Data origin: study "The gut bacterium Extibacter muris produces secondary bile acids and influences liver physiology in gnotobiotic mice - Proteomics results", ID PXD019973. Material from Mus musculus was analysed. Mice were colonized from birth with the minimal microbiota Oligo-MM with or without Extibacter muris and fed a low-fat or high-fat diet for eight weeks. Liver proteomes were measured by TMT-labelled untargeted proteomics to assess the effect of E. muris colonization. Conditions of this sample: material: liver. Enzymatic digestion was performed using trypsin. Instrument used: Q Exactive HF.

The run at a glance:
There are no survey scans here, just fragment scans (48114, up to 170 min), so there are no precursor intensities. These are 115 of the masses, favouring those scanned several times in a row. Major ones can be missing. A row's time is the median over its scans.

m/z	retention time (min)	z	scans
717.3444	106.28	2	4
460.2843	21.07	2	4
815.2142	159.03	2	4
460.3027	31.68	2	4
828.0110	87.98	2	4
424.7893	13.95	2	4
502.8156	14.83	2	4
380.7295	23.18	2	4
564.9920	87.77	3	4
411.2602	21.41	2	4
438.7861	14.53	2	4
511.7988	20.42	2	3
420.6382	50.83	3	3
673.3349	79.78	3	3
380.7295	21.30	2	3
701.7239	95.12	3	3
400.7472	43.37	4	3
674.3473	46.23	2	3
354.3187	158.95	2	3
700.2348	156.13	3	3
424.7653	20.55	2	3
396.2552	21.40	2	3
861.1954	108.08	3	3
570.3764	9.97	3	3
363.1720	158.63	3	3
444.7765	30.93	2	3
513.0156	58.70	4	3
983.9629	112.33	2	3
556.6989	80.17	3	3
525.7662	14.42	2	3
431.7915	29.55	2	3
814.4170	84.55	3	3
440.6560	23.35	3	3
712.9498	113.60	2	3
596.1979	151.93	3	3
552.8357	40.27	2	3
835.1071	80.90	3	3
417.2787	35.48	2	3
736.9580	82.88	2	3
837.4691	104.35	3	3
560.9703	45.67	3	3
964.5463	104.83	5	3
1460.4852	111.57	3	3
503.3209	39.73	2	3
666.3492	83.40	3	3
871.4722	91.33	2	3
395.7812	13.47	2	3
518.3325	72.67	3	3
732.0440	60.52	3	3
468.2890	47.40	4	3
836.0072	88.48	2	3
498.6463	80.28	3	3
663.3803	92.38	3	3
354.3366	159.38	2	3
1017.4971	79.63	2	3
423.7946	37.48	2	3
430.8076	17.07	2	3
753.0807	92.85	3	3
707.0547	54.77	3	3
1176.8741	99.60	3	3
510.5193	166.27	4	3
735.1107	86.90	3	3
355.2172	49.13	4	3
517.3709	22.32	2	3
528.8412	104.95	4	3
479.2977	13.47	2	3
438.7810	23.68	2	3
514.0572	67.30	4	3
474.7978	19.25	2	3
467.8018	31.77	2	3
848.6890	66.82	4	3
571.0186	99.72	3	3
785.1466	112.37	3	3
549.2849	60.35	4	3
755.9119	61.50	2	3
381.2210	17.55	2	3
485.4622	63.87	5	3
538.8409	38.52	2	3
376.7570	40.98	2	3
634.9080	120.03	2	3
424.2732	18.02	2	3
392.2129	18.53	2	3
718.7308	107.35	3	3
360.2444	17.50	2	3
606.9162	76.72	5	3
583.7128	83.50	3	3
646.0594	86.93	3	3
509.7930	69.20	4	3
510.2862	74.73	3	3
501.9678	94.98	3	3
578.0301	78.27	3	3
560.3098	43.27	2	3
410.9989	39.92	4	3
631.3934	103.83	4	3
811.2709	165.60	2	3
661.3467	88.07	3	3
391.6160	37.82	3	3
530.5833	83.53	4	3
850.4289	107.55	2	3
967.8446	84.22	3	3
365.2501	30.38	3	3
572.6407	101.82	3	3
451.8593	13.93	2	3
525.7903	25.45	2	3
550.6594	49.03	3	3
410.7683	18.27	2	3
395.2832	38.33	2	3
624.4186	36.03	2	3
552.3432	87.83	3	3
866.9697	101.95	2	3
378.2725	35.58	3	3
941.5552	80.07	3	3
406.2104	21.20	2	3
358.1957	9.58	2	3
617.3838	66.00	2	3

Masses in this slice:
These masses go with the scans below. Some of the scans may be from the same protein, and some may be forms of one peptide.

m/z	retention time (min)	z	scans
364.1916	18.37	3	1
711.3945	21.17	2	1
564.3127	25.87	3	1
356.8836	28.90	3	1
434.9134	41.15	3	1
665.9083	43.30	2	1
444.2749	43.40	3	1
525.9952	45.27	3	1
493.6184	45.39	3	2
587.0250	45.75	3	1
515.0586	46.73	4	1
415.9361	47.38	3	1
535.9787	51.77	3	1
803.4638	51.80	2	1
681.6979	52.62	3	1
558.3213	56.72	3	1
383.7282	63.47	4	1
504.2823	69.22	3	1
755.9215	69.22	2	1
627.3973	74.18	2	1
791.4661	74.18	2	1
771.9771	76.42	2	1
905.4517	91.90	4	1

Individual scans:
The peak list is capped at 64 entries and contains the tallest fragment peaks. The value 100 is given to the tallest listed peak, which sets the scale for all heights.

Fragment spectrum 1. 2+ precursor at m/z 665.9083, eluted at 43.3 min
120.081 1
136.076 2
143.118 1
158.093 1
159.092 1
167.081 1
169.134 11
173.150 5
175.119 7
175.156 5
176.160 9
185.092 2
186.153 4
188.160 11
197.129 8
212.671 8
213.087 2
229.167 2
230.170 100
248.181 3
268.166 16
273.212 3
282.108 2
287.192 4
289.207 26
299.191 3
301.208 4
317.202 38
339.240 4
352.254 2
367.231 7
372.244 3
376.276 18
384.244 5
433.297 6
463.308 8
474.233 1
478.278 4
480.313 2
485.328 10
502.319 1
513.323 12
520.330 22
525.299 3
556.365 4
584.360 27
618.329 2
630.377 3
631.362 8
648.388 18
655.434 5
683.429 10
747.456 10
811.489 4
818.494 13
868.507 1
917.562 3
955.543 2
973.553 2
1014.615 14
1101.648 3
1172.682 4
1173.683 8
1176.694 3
Assignment: [+229.1629]-SPVAVQGSK[+229.1629]
Certainty: very strong
Source protein: Delta(3,5)-Delta(2,4)-dienoyl-CoA isomerase, mitochondrial (Ech1, O35459)
Labelled peaks: 376.28 (y1), 463.31 (y2), 520.33 (y3), 648.39 (y4), 747.46 (y5), 818.49 (y6), 917.56 (y7), 1014.62 (y8), 317.20 (b1), 513.32 (b3), 584.36 (b4), 683.43 (b5), 811.49 (b6), 868.51 (b7), 955.54 (b8), 502.32 (y3-H2O), 630.38 (y4-H2O), 631.36 (y4-NH3), 289.21 (a1), 485.33 (a3), 556.37 (a4), 655.43 (a5), 169.13 (internal-PV-CO), 197.13 (internal-PV), 268.17 (internal-PVA), 230.17 (whole tag)

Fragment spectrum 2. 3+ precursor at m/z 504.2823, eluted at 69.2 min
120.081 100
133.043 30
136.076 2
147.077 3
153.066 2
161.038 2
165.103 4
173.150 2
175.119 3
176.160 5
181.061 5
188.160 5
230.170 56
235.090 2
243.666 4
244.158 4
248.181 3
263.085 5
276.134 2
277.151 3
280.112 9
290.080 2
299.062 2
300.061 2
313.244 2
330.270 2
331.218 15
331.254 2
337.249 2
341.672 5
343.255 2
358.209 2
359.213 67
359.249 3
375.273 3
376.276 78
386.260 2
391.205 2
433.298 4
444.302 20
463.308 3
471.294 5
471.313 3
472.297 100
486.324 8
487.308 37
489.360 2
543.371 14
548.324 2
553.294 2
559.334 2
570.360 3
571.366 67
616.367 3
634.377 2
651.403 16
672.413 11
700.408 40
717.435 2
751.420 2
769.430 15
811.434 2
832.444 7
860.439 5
Assignment: [+229.1629]-ELVEC[+57.0215]FQK[+229.1629]
Certainty: very strong
Source protein: Delta(3,5)-Delta(2,4)-dienoyl-CoA isomerase, mitochondrial (Ech1, O35459)
Labelled peaks: 376.28 (y1), 651.40 (y3), 811.43 (y4), 359.21 (b1), 472.30 (b2), 571.37 (b3), 700.41 (b4), 860.44 (b5), 359.25 (y1-NH3), 486.32 (y2-H2O), 487.31 (y2-NH3), 244.16 (y2-NH3(2+)), 634.38 (y3-NH3), 331.22 (a1), 444.30 (a2), 543.37 (a3), 672.41 (a4), 832.44 (a5), 276.13 (internal-FQ), 290.08 (internal-EC[+57.0215]), 120.08 (F immonium), 133.04 (C(cam) immonium), 230.17 (whole tag)

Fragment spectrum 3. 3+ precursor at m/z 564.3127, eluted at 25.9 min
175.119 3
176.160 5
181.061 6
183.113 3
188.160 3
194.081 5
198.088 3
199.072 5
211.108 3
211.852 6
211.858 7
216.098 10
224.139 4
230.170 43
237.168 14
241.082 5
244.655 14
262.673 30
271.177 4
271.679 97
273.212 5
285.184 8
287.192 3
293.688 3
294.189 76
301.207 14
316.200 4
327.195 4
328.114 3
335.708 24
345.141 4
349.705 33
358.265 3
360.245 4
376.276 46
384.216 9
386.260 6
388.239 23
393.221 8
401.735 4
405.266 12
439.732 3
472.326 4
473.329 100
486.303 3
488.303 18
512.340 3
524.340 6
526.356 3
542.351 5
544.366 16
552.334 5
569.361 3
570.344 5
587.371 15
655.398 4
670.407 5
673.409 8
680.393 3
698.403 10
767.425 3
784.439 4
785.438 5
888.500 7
Assignment: no reliable match

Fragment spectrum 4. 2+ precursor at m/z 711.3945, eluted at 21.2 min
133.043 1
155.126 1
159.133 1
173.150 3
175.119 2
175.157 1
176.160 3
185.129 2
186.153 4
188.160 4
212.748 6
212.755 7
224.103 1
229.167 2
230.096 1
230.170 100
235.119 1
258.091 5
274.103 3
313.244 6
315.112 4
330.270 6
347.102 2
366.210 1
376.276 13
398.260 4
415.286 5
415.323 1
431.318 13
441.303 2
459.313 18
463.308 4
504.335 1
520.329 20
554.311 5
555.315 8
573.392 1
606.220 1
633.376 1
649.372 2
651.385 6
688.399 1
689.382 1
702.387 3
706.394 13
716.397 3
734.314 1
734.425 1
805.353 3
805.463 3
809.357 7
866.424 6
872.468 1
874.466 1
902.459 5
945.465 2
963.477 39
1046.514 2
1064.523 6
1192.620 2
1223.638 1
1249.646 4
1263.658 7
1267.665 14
Assignment: K[+229.1629]TPC[+57.0215]GEGSK[+229.1629]
Certainty: moderate
Alternatives: [+229.1629]-KTPC[+57.0215]GEGSK[+229.1629] (very weak)
The peaks do not settle the modification site.
Source protein: Small ribosomal subunit protein uS10 (Rps20, P60867)
Labelled peaks for the leading candidate: 376.28 (y1), 463.31 (y2), 520.33 (y3), 649.37 (y4), 706.39 (y5), 866.42 (y6), 963.48 (y7), 1064.52 (y8), 459.31 (b2), 716.40 (b4), 902.46 (b6), 1046.51 (b8), 945.47 (y7-H2O), 441.30 (b2-H2O), 330.27 (a1), 431.32 (a2), 688.40 (a4), 874.47 (a6), 702.39 (precursor-H2O(2+)), 274.10 (internal-EGS), 315.11 (internal-PC[+57.0215]G), 347.10 (internal-C[+57.0215]GE), 133.04 (C(cam) immonium), 230.17 (whole tag)

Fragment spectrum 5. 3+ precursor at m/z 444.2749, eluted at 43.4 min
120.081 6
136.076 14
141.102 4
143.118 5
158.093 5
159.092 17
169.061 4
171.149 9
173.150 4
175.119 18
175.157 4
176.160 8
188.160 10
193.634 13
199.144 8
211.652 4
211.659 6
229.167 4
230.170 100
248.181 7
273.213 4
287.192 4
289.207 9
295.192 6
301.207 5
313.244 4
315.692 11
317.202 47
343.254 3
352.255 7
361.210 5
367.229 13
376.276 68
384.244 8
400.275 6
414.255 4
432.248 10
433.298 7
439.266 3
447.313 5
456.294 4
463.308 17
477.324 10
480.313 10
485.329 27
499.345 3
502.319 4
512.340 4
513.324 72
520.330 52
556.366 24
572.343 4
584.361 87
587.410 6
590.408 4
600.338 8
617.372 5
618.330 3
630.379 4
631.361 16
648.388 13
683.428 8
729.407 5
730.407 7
Same neutral mass as scan 1, in a different charge state and at about the same time. Recurring here: scan 1's b1, b3, b4, b5, y1, y2, y3 and y4.
Assignment: [+229.1629]-SPVAVQGSK[+229.1629]
Certainty: very strong
Source protein: Delta(3,5)-Delta(2,4)-dienoyl-CoA isomerase, mitochondrial (Ech1, O35459)
Labelled peaks: 376.28 (y1), 463.31 (y2), 520.33 (y3), 648.39 (y4), 317.20 (b1), 414.26 (b2), 513.32 (b3), 584.36 (b4), 683.43 (b5), 502.32 (y3-H2O), 630.38 (y4-H2O), 631.36 (y4-NH3), 315.69 (y4-H2O(2+)), 289.21 (a1), 485.33 (a3), 556.37 (a4), 230.17 (whole tag)

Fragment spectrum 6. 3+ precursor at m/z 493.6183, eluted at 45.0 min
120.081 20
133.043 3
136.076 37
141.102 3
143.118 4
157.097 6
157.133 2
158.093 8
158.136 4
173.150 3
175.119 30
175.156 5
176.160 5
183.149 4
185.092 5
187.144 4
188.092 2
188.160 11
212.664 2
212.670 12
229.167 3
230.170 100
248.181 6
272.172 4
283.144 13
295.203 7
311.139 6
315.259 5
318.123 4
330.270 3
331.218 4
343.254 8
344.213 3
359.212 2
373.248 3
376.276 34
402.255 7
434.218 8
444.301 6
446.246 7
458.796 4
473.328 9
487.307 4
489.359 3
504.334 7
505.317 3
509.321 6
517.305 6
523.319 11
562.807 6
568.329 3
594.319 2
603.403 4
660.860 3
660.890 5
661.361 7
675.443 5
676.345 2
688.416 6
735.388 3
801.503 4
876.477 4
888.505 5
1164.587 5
Assignment: [+229.1629]-TDK[+229.1629]LEVC[+57.0215]R
Certainty: very strong
Source protein: Muscleblind-like protein 2 (Mbnl2, Q8C181)
Labelled peaks: 175.12 (y1), 434.22 (y3), 676.35 (y5), 517.31 (y6(2+)), 331.22 (b1), 446.25 (b2), 402.26 (b3(2+)), 458.80 (b4(2+)), 523.32 (b5(2+)), 158.09 (y1-NH3), 318.12 (y2-NH3), 133.04 (C(cam) immonium), 230.17 (whole tag)

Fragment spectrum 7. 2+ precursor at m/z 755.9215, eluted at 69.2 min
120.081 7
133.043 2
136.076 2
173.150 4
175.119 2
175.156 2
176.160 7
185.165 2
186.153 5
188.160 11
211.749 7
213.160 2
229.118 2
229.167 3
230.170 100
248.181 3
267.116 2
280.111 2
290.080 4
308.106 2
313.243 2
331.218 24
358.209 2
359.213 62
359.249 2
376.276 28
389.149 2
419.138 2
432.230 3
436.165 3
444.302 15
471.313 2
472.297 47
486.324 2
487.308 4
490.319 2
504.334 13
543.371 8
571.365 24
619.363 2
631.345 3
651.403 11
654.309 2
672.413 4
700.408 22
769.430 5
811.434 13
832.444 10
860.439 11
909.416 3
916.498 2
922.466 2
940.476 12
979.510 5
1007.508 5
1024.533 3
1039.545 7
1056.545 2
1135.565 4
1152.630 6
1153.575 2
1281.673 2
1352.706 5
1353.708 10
Same neutral mass as scan 2, in a different charge state and at about the same time. Shared peaks include scan 2's b1, b2, b3, b4, b5, y1, y3 and y4.
Assignment: [+229.1629]-ELVEC[+57.0215]FQK[+229.1629]
Certainty: very strong
Source protein: Delta(3,5)-Delta(2,4)-dienoyl-CoA isomerase, mitochondrial (Ech1, O35459)
Labelled peaks: 376.28 (y1), 504.33 (y2), 651.40 (y3), 811.43 (y4), 940.48 (y5), 1039.55 (y6), 1152.63 (y7), 359.21 (b1), 472.30 (b2), 571.37 (b3), 700.41 (b4), 860.44 (b5), 1007.51 (b6), 1135.57 (b7), 359.25 (y1-NH3), 486.32 (y2-H2O), 487.31 (y2-NH3), 922.47 (y5-H2O), 331.22 (a1), 444.30 (a2), 543.37 (a3), 672.41 (a4), 832.44 (a5), 979.51 (a6), 185.17 (internal-LV-CO), 213.16 (internal-LV), 229.12 (internal-VE), 280.11 (internal-C[+57.0215]F-CO), 290.08 (internal-EC[+57.0215]), 308.11 (internal-C[+57.0215]F), 389.15 (internal-VEC[+57.0215]), 436.17 (internal-C[+57.0215]FQ), 120.08 (F immonium), 133.04 (C(cam) immonium), 230.17 (whole tag)

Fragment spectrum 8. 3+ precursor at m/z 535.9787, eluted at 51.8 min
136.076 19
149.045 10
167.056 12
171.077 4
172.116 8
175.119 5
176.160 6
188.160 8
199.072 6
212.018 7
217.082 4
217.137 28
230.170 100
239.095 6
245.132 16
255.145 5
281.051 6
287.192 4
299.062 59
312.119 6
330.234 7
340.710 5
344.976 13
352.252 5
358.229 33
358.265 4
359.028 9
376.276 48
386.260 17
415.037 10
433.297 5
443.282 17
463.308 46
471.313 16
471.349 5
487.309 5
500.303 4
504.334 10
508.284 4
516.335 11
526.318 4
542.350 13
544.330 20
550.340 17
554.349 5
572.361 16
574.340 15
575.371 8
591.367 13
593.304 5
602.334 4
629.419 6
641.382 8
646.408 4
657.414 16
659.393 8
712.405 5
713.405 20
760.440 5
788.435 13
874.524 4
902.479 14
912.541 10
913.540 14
Assignment: [+229.1629]-QLTSENLQSK[+229.1629]
Certainty: very strong
Source protein: Electron transfer flavoprotein-ubiquinone oxidoreductase, mitochondrial (Etfdh, Q921G7)
Labelled peaks: 376.28 (y1), 463.31 (y2), 591.37 (y3), 358.23 (b1), 471.31 (b2), 572.36 (b3), 659.39 (b4), 788.44 (b5), 902.48 (b6), 358.27 (y1-H2O), 574.34 (y3-NH3), 554.35 (b3-H2O), 641.38 (b4-H2O), 330.23 (a1), 760.44 (a5), 230.17 (whole tag)
Likely co-fragmented peptide: [+229.1629]-GVGTLHLK[+229.1629]PTATQK[+229.1629], charge 4, m/z 535.34; its peaks: 386.26 (b2), 443.28 (b3), 504.33 (y2), 544.33 (b4), 657.41 (b5), 874.52 (y6)

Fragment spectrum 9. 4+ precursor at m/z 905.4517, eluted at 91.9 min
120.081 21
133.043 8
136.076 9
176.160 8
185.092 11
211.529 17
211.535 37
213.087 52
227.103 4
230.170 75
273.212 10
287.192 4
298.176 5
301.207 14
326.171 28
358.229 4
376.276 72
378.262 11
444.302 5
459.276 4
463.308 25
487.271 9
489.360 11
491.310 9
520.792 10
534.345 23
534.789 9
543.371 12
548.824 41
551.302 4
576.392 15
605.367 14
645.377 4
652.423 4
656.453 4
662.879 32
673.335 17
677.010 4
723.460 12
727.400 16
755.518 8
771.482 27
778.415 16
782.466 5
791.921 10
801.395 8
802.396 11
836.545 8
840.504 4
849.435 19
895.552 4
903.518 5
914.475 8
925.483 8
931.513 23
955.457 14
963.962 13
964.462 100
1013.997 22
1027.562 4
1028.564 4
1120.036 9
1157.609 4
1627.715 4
Assignment: [+229.1629]-APK[+229.1629]PEDIDEEDDDVPDLVENFDEASK[+229.1629]
Certainty: very strong
Source protein: Transcription factor BTF3 homolog 4 (Btf3l4, Q9CQH7)
Labelled peaks: 376.28 (y1), 463.31 (y2), 534.35 (y3), 778.42 (y5), 925.48 (y6), 301.21 (b1), 755.52 (b3), 378.26 (b3(2+)), 491.31 (b5(2+)), 548.82 (b6(2+)), 605.37 (b7(2+)), 662.88 (b8(2+)), 727.40 (b9(2+)), 791.92 (b10(2+)), 849.44 (b11(2+)), 964.46 (b13(2+)), 1014.00 (b14(2+)), 1120.04 (b16(2+)), 645.38 (y4-H2O), 955.46 (b13-H2O(2+)), 273.21 (a1), 185.09 (internal-PD-CO), 213.09 (internal-PD), 227.10 (internal-PE), 326.17 (internal-PDL), 120.08 (F immonium), 230.17 (whole tag)
Likely co-fragmented peptide: [+229.1629]-TLVLDC[+57.0215]HYPEDEIGHEDEAESDIFSIK[+229.1629], charge 4, m/z 905.69; its peaks: 444.30 (b2), 489.36 (y2), 543.37 (b3), 576.39 (y3), 656.45 (b4), 723.46 (y4), 771.48 (b5), 836.55 (y5), 931.51 (b6)

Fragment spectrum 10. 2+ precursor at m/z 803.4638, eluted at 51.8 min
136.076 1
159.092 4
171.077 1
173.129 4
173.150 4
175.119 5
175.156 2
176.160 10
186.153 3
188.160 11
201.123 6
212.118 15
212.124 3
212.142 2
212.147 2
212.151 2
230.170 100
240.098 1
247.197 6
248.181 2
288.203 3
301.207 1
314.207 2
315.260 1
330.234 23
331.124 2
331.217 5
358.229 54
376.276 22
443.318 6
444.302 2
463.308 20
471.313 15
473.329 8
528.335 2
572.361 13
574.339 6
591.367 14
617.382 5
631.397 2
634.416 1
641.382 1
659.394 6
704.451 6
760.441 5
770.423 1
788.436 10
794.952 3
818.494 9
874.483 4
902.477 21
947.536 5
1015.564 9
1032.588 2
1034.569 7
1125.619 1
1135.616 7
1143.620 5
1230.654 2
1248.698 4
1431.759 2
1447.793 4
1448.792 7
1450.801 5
Same neutral mass as scan 8, at another charge and at about the same time. The peaks in common include that scan's b2, b3, b4, b5, b6, y1, y2 and y3.
Assignment: [+229.1629]-QLTSENLQSK[+229.1629]
Certainty: very strong
Source protein: Electron transfer flavoprotein-ubiquinone oxidoreductase, mitochondrial (Etfdh, Q921G7)
Labelled peaks: 376.28 (y1), 463.31 (y2), 591.37 (y3), 704.45 (y4), 818.49 (y5), 947.54 (y6), 1034.57 (y7), 1135.62 (y8), 1248.70 (y9), 358.23 (b1), 471.31 (b2), 572.36 (b3), 659.39 (b4), 788.44 (b5), 902.48 (b6), 1015.56 (b7), 1143.62 (b8), 1230.65 (b9), 574.34 (y3-NH3), 641.38 (b4-H2O), 770.42 (b5-H2O), 1125.62 (b8-H2O), 330.23 (a1), 443.32 (a2), 631.40 (a4), 760.44 (a5), 874.48 (a6), 794.95 (precursor-NH3(2+)), 331.12 (internal-SEN), 230.17 (whole tag)

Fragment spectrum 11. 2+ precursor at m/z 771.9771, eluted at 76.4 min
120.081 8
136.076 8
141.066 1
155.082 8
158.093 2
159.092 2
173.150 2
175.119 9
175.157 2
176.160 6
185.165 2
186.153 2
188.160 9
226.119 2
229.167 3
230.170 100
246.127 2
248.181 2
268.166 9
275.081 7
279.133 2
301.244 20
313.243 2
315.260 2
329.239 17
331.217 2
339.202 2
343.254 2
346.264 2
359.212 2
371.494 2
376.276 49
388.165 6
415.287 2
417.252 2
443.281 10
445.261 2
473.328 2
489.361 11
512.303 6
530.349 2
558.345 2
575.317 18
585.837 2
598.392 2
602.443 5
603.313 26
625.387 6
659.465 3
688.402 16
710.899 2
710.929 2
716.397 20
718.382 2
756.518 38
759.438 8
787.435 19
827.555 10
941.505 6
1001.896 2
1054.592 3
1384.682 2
Assignment: [+229.1629]-VNC[+57.0215]LAPGLIK[+229.1629]
Certainty: very strong
Source protein: Dehydrogenase/reductase SDR family member 4 (Dhrs4, Q99LB2)
Labelled peaks: 376.28 (y1), 489.36 (y2), 602.44 (y3), 659.47 (y4), 756.52 (y5), 827.56 (y6), 329.24 (b1), 443.28 (b2), 603.31 (b3), 716.40 (b4), 787.44 (b5), 941.51 (b7), 1054.59 (b8), 301.24 (a1), 415.29 (a2), 575.32 (a3), 688.40 (a4), 759.44 (a5), 155.08 (internal-PG), 226.12 (internal-APG), 268.17 (internal-PGL), 275.08 (internal-NC[+57.0215]), 339.20 (internal-LAPG), 388.17 (internal-NC[+57.0215]L), 230.17 (whole tag)

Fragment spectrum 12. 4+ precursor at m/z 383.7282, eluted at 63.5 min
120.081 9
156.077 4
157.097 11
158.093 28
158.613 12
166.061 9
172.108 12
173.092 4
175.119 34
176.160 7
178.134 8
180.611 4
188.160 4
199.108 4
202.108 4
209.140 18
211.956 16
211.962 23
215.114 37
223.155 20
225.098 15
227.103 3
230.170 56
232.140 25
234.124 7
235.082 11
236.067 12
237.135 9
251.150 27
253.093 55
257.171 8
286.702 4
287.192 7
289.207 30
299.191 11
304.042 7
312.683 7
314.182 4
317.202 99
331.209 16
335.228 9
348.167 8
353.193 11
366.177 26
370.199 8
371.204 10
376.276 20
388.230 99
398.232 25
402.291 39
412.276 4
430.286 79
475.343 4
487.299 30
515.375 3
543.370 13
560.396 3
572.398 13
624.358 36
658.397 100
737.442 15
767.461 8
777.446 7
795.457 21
Assignment: [+229.1629]-SLLDHLHVGVGR
Certainty: very strong
Source protein: Metal cation symporter ZIP14 (Slc39a14, Q75N73)
Labelled peaks: 175.12 (y1), 232.14 (y2), 331.21 (y3), 388.23 (y4), 487.30 (y5), 624.36 (y6), 312.68 (y6(2+)), 737.44 (y7), 317.20 (b1), 430.29 (b2), 543.37 (b3), 658.40 (b4), 795.46 (b5), 398.23 (b5(2+)), 158.09 (y1-NH3), 215.11 (y2-NH3), 314.18 (y3-NH3), 371.20 (y4-NH3), 412.28 (b2-H2O), 777.45 (b5-H2O), 289.21 (a1), 402.29 (a2), 515.38 (a3), 767.46 (a5), 157.10 (internal-VG), 209.14 (internal-HV-CO), 223.16 (internal-HL-CO), 225.10 (internal-DH-CO), 237.14 (internal-HV), 251.15 (internal-HL), 253.09 (internal-DH), 366.18 (internal-LDH), 230.17 (whole tag)

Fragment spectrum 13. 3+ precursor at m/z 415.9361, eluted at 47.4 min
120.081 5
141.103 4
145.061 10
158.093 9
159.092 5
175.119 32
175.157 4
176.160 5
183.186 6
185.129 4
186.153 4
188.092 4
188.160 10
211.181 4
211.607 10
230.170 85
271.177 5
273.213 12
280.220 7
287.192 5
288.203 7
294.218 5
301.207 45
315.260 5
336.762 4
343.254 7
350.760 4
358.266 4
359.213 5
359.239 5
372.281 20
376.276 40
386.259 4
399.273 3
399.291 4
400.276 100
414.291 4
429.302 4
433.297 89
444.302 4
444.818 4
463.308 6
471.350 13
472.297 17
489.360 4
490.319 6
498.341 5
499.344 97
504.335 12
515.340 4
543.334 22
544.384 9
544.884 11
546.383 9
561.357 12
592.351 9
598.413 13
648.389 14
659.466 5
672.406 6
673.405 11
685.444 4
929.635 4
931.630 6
Assignment: [+229.1629]-AVVVSGAGK[+229.1629]
Certainty: very strong
Source protein: Delta(3,5)-Delta(2,4)-dienoyl-CoA isomerase, mitochondrial (Ech1, O35459)
Labelled peaks: 376.28 (y1), 433.30 (y2), 504.34 (y3), 561.36 (y4), 648.39 (y5), 301.21 (b1), 400.28 (b2), 499.34 (b3), 598.41 (b4), 685.44 (b5), 358.27 (y1-H2O), 273.21 (a1), 372.28 (a2), 471.35 (a3), 145.06 (internal-SG), 230.17 (whole tag)

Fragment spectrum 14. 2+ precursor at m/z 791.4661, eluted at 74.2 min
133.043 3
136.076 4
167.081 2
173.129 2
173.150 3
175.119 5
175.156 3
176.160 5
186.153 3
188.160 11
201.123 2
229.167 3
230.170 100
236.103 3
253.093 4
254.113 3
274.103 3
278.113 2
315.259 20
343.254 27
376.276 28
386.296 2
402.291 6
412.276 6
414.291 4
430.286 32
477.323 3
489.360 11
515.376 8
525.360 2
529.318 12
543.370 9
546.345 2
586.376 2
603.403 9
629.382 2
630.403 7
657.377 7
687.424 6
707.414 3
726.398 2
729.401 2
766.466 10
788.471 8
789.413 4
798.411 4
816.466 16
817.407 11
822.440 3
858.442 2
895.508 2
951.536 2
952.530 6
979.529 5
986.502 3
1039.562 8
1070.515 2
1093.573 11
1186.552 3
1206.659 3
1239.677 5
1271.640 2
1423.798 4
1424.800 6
Assignment: [+229.1629]-LSISGEYNLK[+229.1629]
Certainty: very strong
Source protein: Alpha-1-antitrypsin 1-1 (Serpina1a, P07758) (or a close relative)
Labelled peaks: 376.28 (y1), 489.36 (y2), 603.40 (y3), 766.47 (y4), 895.51 (y5), 952.53 (y6), 1039.56 (y7), 1239.68 (y9), 343.25 (b1), 430.29 (b2), 543.37 (b3), 630.40 (b4), 687.42 (b5), 816.47 (b6), 979.53 (b7), 1093.57 (b8), 1206.66 (b9), 586.38 (y3-NH3), 412.28 (b2-H2O), 525.36 (b3-H2O), 315.26 (a1), 402.29 (a2), 515.38 (a3), 788.47 (a6), 951.54 (a7), 173.13 (internal-SI-CO), 201.12 (internal-SI), 274.10 (internal-SGE), 278.11 (internal-YN), 136.08 (Y immonium), 230.17 (whole tag)

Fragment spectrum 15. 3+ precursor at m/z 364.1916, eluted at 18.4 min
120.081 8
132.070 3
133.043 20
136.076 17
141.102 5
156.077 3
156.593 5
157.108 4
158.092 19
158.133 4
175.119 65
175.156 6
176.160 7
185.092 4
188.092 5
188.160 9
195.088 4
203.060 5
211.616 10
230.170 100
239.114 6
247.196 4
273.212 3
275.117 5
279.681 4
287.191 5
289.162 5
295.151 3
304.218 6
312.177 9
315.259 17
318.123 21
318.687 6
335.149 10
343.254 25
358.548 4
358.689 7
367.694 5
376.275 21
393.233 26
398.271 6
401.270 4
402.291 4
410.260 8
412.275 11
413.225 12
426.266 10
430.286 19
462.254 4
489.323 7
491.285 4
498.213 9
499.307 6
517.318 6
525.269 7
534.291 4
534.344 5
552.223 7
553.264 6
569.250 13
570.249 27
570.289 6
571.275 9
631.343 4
Assignment: [+229.1629]-ISSC[+57.0215]THR with an M+1 precursor
Certainty: strong
Source protein: ERBB receptor feedback inhibitor 1 (Errfi1, Q99JZ7)
Labelled peaks: 175.12 (y1), 312.18 (y2), 156.59 (y2(2+)), 413.23 (y3), 343.25 (b1), 430.29 (b2), 517.32 (b3), 157.11 (y1-H2O), 158.09 (y1-NH3), 295.15 (y2-NH3), 412.28 (b2-H2O), 499.31 (b3-H2O), 315.26 (a1), 402.29 (a2), 489.32 (a3), 133.04 (C(cam) immonium), 230.17 (whole tag)

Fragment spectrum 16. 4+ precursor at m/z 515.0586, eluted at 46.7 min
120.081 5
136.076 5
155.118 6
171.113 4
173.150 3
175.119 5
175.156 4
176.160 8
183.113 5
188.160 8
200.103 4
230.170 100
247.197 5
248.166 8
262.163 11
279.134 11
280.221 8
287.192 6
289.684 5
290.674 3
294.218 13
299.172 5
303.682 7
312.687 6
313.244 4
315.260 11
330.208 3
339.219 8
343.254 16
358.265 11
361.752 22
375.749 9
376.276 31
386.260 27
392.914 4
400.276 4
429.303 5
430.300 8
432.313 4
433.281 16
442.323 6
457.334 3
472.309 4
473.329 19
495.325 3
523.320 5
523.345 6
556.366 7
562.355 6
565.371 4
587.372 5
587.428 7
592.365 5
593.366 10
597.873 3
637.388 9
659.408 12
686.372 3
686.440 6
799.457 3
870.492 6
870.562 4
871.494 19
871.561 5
Assignment: [+229.1629]-GVHTVK[+229.1629]NPENFK[+229.1629]
Certainty: very strong
Source protein: Lysosome-associated membrane glycoprotein 2 (Lamp2, P17047)
Labelled peaks: 376.28 (y1), 523.35 (y2), 637.39 (y3), 287.19 (b1), 386.26 (b2), 523.32 (b3), 262.16 (b3(2+)), 312.69 (b4(2+)), 597.87 (b7(2+)), 303.68 (b4-H2O(2+)), 358.27 (a2), 495.33 (a3), 120.08 (F immonium), 230.17 (whole tag)

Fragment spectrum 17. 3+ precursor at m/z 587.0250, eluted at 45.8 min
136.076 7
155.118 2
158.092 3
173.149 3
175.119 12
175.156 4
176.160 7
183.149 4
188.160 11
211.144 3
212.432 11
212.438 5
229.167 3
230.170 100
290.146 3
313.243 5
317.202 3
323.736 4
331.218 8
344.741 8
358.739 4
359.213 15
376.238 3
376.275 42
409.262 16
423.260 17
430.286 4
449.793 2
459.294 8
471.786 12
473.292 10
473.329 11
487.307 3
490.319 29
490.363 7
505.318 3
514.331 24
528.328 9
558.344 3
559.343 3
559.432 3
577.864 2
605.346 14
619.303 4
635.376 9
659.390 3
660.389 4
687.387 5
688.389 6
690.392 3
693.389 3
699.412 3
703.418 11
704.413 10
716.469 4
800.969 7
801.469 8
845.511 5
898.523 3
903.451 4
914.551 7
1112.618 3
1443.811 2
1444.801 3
Assignment: [+229.1629]-EK[+229.1629]EPIVDNK[+229.1629]
Certainty: very strong
Source protein: Spectrin alpha chain, erythrocytic 1 (Spta1, P08032)
Labelled peaks: 376.28 (y1), 490.32 (y2), 605.35 (y3), 704.41 (y4), 914.55 (y6), 359.21 (b1), 716.47 (b2), 358.74 (b2(2+)), 845.51 (b3), 423.26 (b3(2+)), 471.79 (b4(2+)), 528.33 (b5(2+)), 577.86 (b6(2+)), 635.38 (b7(2+)), 473.29 (y2-NH3), 687.39 (y4-NH3), 331.22 (a1), 230.17 (whole tag)

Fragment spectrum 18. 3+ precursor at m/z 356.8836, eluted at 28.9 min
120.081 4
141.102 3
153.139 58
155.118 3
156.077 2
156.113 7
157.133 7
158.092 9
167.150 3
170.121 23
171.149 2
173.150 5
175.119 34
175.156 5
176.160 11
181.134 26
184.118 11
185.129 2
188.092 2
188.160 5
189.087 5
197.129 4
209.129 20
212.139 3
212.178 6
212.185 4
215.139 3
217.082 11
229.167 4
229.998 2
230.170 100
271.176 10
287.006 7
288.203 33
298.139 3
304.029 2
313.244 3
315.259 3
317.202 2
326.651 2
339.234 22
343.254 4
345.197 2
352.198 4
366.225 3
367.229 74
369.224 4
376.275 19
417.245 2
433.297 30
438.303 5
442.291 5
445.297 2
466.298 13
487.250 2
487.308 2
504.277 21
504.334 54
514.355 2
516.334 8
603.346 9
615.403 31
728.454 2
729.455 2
Assignment: [+229.1629]-HVVSEIR
Certainty: very strong
Source protein: Galactokinase (Galk1, Q9R0N0)
Labelled peaks: 175.12 (y1), 288.20 (y2), 417.25 (y3), 209.13 (y3(2+)), 504.28 (y4), 603.35 (y5), 367.23 (b1), 184.12 (b1(2+)), 466.30 (b2), 158.09 (y1-NH3), 271.18 (y2-NH3), 487.25 (y4-NH3), 339.23 (a1), 438.30 (a2), 230.17 (whole tag)

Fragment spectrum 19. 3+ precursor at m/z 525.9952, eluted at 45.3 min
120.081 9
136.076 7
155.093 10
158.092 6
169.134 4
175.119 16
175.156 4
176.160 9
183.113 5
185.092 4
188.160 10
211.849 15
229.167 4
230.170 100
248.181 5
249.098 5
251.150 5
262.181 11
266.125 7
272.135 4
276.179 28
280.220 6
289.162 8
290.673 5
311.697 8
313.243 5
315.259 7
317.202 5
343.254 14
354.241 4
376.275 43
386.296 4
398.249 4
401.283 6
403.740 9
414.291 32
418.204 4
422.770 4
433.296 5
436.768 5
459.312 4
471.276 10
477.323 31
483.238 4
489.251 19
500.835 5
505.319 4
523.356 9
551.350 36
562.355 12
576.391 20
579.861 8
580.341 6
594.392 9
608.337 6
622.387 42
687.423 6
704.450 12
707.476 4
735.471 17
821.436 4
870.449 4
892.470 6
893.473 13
Assignment: [+229.1629]-LAHAIHQVTK[+229.1629]
Certainty: very strong
Source protein: Aspartate aminotransferase, mitochondrial (Got2, P05202)
Labelled peaks: 376.28 (y1), 477.32 (y2), 576.39 (y3), 704.45 (y4), 343.25 (b1), 414.29 (b2), 551.35 (b3), 276.18 (b3(2+)), 622.39 (b4), 311.70 (b4(2+)), 735.47 (b5), 436.77 (b6(2+)), 459.31 (y2-H2O), 687.42 (y4-NH3), 315.26 (a1), 386.30 (a2), 523.36 (a3), 594.39 (a4), 707.48 (a5), 251.15 (internal-IH), 266.13 (internal-HQ), 230.17 (whole tag)

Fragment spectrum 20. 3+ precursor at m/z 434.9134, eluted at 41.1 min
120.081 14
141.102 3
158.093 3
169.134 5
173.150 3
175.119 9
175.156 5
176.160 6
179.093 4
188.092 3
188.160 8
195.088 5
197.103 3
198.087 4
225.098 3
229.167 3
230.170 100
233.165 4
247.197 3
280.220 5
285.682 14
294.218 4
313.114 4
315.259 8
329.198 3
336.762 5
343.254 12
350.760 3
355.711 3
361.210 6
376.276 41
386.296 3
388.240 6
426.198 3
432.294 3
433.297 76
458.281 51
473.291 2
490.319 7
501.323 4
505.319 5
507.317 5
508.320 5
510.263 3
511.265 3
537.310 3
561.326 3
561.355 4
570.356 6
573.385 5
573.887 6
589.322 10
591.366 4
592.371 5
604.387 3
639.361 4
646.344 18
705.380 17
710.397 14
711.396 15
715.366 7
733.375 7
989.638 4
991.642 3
Assignment: [+229.1629]-IDMGSHGK[+229.1629]
Certainty: very strong
Source protein: ERBB receptor feedback inhibitor 1 (Errfi1, Q99JZ7)
Labelled peaks: 376.28 (y1), 433.30 (y2), 570.36 (y3), 285.68 (y3(2+)), 329.20 (y4(2+)), 343.25 (b1), 458.28 (b2), 589.32 (b3), 646.34 (b4), 733.38 (b5), 715.37 (b5-H2O), 315.26 (a1), 561.33 (a3), 705.38 (a5), 195.09 (internal-HG), 197.10 (internal-SH-CO), 225.10 (internal-SH), 230.17 (whole tag)

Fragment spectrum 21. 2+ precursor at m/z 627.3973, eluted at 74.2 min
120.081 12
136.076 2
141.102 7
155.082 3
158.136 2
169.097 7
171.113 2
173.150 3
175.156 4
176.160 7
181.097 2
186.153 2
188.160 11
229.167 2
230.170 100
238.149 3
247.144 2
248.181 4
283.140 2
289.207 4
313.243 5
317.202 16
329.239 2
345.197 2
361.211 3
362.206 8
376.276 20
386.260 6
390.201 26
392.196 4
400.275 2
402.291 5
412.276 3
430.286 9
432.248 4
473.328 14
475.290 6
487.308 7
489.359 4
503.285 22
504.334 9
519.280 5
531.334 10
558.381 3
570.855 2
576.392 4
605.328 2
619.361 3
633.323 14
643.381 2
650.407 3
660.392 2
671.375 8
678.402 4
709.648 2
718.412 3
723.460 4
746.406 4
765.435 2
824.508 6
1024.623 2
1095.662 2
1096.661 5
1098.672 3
Assignment: [+229.1629]-SITFSK[+229.1629]L
Certainty: strong
Source protein: Delta(3,5)-Delta(2,4)-dienoyl-CoA isomerase, mitochondrial (Ech1, O35459)
Labelled peaks: 489.36 (y2), 576.39 (y3), 723.46 (y4), 824.51 (y5), 317.20 (b1), 430.29 (b2), 531.33 (b3), 678.40 (b4), 765.44 (b5), 558.38 (y3-H2O), 412.28 (b2-H2O), 660.39 (b4-H2O), 289.21 (a1), 402.29 (a2), 650.41 (a4), 120.08 (F immonium), 230.17 (whole tag)

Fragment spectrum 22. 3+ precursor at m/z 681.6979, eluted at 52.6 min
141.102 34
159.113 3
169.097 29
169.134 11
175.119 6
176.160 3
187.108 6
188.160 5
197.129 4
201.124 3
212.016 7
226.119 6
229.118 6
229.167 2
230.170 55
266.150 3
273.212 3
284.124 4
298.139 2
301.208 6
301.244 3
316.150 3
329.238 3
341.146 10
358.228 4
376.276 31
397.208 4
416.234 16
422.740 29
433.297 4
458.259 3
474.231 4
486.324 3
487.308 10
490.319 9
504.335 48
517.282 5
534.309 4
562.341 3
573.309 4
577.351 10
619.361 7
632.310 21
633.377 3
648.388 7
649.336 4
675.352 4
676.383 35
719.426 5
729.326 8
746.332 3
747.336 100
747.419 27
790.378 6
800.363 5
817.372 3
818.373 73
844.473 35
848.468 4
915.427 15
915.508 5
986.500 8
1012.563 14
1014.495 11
Assignment: [+229.1629]-EDSADPAVAAAPSGTPK[+229.1629] with an M+1 precursor
Certainty: very weak
Alternatives: [+229.1629]-EDSAPDAVAAAPSGTPK[+229.1629] with an M+1 precursor (very weak)
These differ by one swap of neighbours.
Labelled peaks for the leading candidate: 376.28 (y1), 632.31 (b4), 747.34 (b5), 915.43 (b7), 1014.50 (b8), 729.33 (b5-H2O), 986.50 (a8), 284.12 (internal-ADP), 230.17 (whole tag)

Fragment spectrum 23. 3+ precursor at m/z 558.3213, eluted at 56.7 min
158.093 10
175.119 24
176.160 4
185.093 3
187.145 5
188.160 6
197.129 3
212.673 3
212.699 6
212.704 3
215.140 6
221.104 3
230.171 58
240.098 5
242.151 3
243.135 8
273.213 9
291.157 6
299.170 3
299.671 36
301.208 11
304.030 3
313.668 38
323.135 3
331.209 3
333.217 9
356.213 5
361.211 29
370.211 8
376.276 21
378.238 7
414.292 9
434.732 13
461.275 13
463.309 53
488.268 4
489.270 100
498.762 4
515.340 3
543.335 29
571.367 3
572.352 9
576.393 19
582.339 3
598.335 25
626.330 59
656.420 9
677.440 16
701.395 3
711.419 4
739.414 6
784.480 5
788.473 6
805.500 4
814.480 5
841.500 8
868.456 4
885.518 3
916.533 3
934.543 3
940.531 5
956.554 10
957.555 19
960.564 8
Assignment: [+229.1629]-MQHLEQTLSK[+229.1629]
Certainty: very strong
Source protein: Alpha-1-antitrypsin 1-1 (Serpina1a, P07758) (or a close relative)
Labelled peaks: 376.28 (y1), 463.31 (y2), 576.39 (y3), 677.44 (y4), 805.50 (y5), 934.54 (y6), 361.21 (b1), 489.27 (b2), 626.33 (b3), 313.67 (b3(2+)), 739.41 (b4), 370.21 (b4(2+)), 868.46 (b5), 434.73 (b5(2+)), 498.76 (b6(2+)), 788.47 (y5-NH3), 916.53 (y6-H2O), 333.22 (a1), 461.28 (a2), 598.34 (a3), 711.42 (a4), 187.15 (internal-TL-CO), 197.13 (internal-TL-H2O), 215.14 (internal-TL), 243.14 (internal-LE), 230.17 (whole tag)
Likely co-fragmented peptide: [+229.1629]-ALELQGVR, charge 2, m/z 557.84; its peaks: 175.12 (y1), 331.21 (y3), 414.29 (b2), 543.34 (b3), 572.35 (y5), 656.42 (b4), 701.40 (y6), 784.48 (b5), 814.48 (y7), 841.50 (b6)

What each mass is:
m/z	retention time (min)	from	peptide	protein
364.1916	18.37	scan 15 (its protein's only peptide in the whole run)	[+229.1629]-ISSC[+57.0215]THR with an M+1 precursor	Errfi1 (rests on one peptide)
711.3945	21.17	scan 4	K[+229.1629]TPC[+57.0215]GEGSK[+229.1629] (site uncertain)	Rps20
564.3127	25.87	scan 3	no label	-
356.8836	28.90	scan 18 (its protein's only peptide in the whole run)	[+229.1629]-HVVSEIR	Galk1 (rests on one peptide)
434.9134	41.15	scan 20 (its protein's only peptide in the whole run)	[+229.1629]-IDMGSHGK[+229.1629]	Errfi1 (rests on one peptide)
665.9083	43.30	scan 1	[+229.1629]-SPVAVQGSK[+229.1629]	Ech1
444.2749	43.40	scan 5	[+229.1629]-SPVAVQGSK[+229.1629]	Ech1
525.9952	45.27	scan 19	[+229.1629]-LAHAIHQVTK[+229.1629]	Got2
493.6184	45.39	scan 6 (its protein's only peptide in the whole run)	[+229.1629]-TDK[+229.1629]LEVC[+57.0215]R	Mbnl2 (rests on one peptide)
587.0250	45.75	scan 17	[+229.1629]-EK[+229.1629]EPIVDNK[+229.1629]	Spta1
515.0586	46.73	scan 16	[+229.1629]-GVHTVK[+229.1629]NPENFK[+229.1629]	Lamp2
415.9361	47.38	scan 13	[+229.1629]-AVVVSGAGK[+229.1629]	Ech1
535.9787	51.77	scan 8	[+229.1629]-QLTSENLQSK[+229.1629]	Etfdh
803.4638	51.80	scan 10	[+229.1629]-QLTSENLQSK[+229.1629]	Etfdh
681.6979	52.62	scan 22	[+229.1629]-EDSADPAVAAAPSGTPK[+229.1629] with an M+1 precursor (only a guess)	-
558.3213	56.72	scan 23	[+229.1629]-MQHLEQTLSK[+229.1629]	Serpina1a (or a close relative)
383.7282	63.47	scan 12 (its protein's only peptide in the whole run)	[+229.1629]-SLLDHLHVGVGR	Slc39a14 (rests on one peptide)
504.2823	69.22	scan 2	[+229.1629]-ELVEC[+57.0215]FQK[+229.1629]	Ech1
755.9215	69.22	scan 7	[+229.1629]-ELVEC[+57.0215]FQK[+229.1629]	Ech1
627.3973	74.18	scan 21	[+229.1629]-SITFSK[+229.1629]L	Ech1
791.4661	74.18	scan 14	[+229.1629]-LSISGEYNLK[+229.1629]	Serpina1a (or a close relative)
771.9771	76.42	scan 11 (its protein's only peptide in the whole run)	[+229.1629]-VNC[+57.0215]LAPGLIK[+229.1629]	Dhrs4 (rests on one peptide)
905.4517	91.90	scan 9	[+229.1629]-APK[+229.1629]PEDIDEEDDDVPDLVENFDEASK[+229.1629]	Btf3l4

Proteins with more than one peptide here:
- Scans 1, 2, 5, 7, 13 and 21: 4 peptides of Delta(3,5)-Delta(2,4)-dienoyl-CoA isomerase, mitochondrial (Ech1, O35459). These scans cover residues 87-94, 103-111, 267-275 and 321-327 of its 327 residues.
- Scans 14 and 23: 2 peptides of Alpha-1-antitrypsin 1-1 (Serpina1a, P07758). These scans cover residues 278-287 and 309-318 of its 413 residues. Each could also come from a close relative.
- Scans 15 and 20: 2 peptides of ERBB receptor feedback inhibitor 1 (Errfi1, Q99JZ7). These scans cover residues 264-270 and 444-451 of its 461 residues.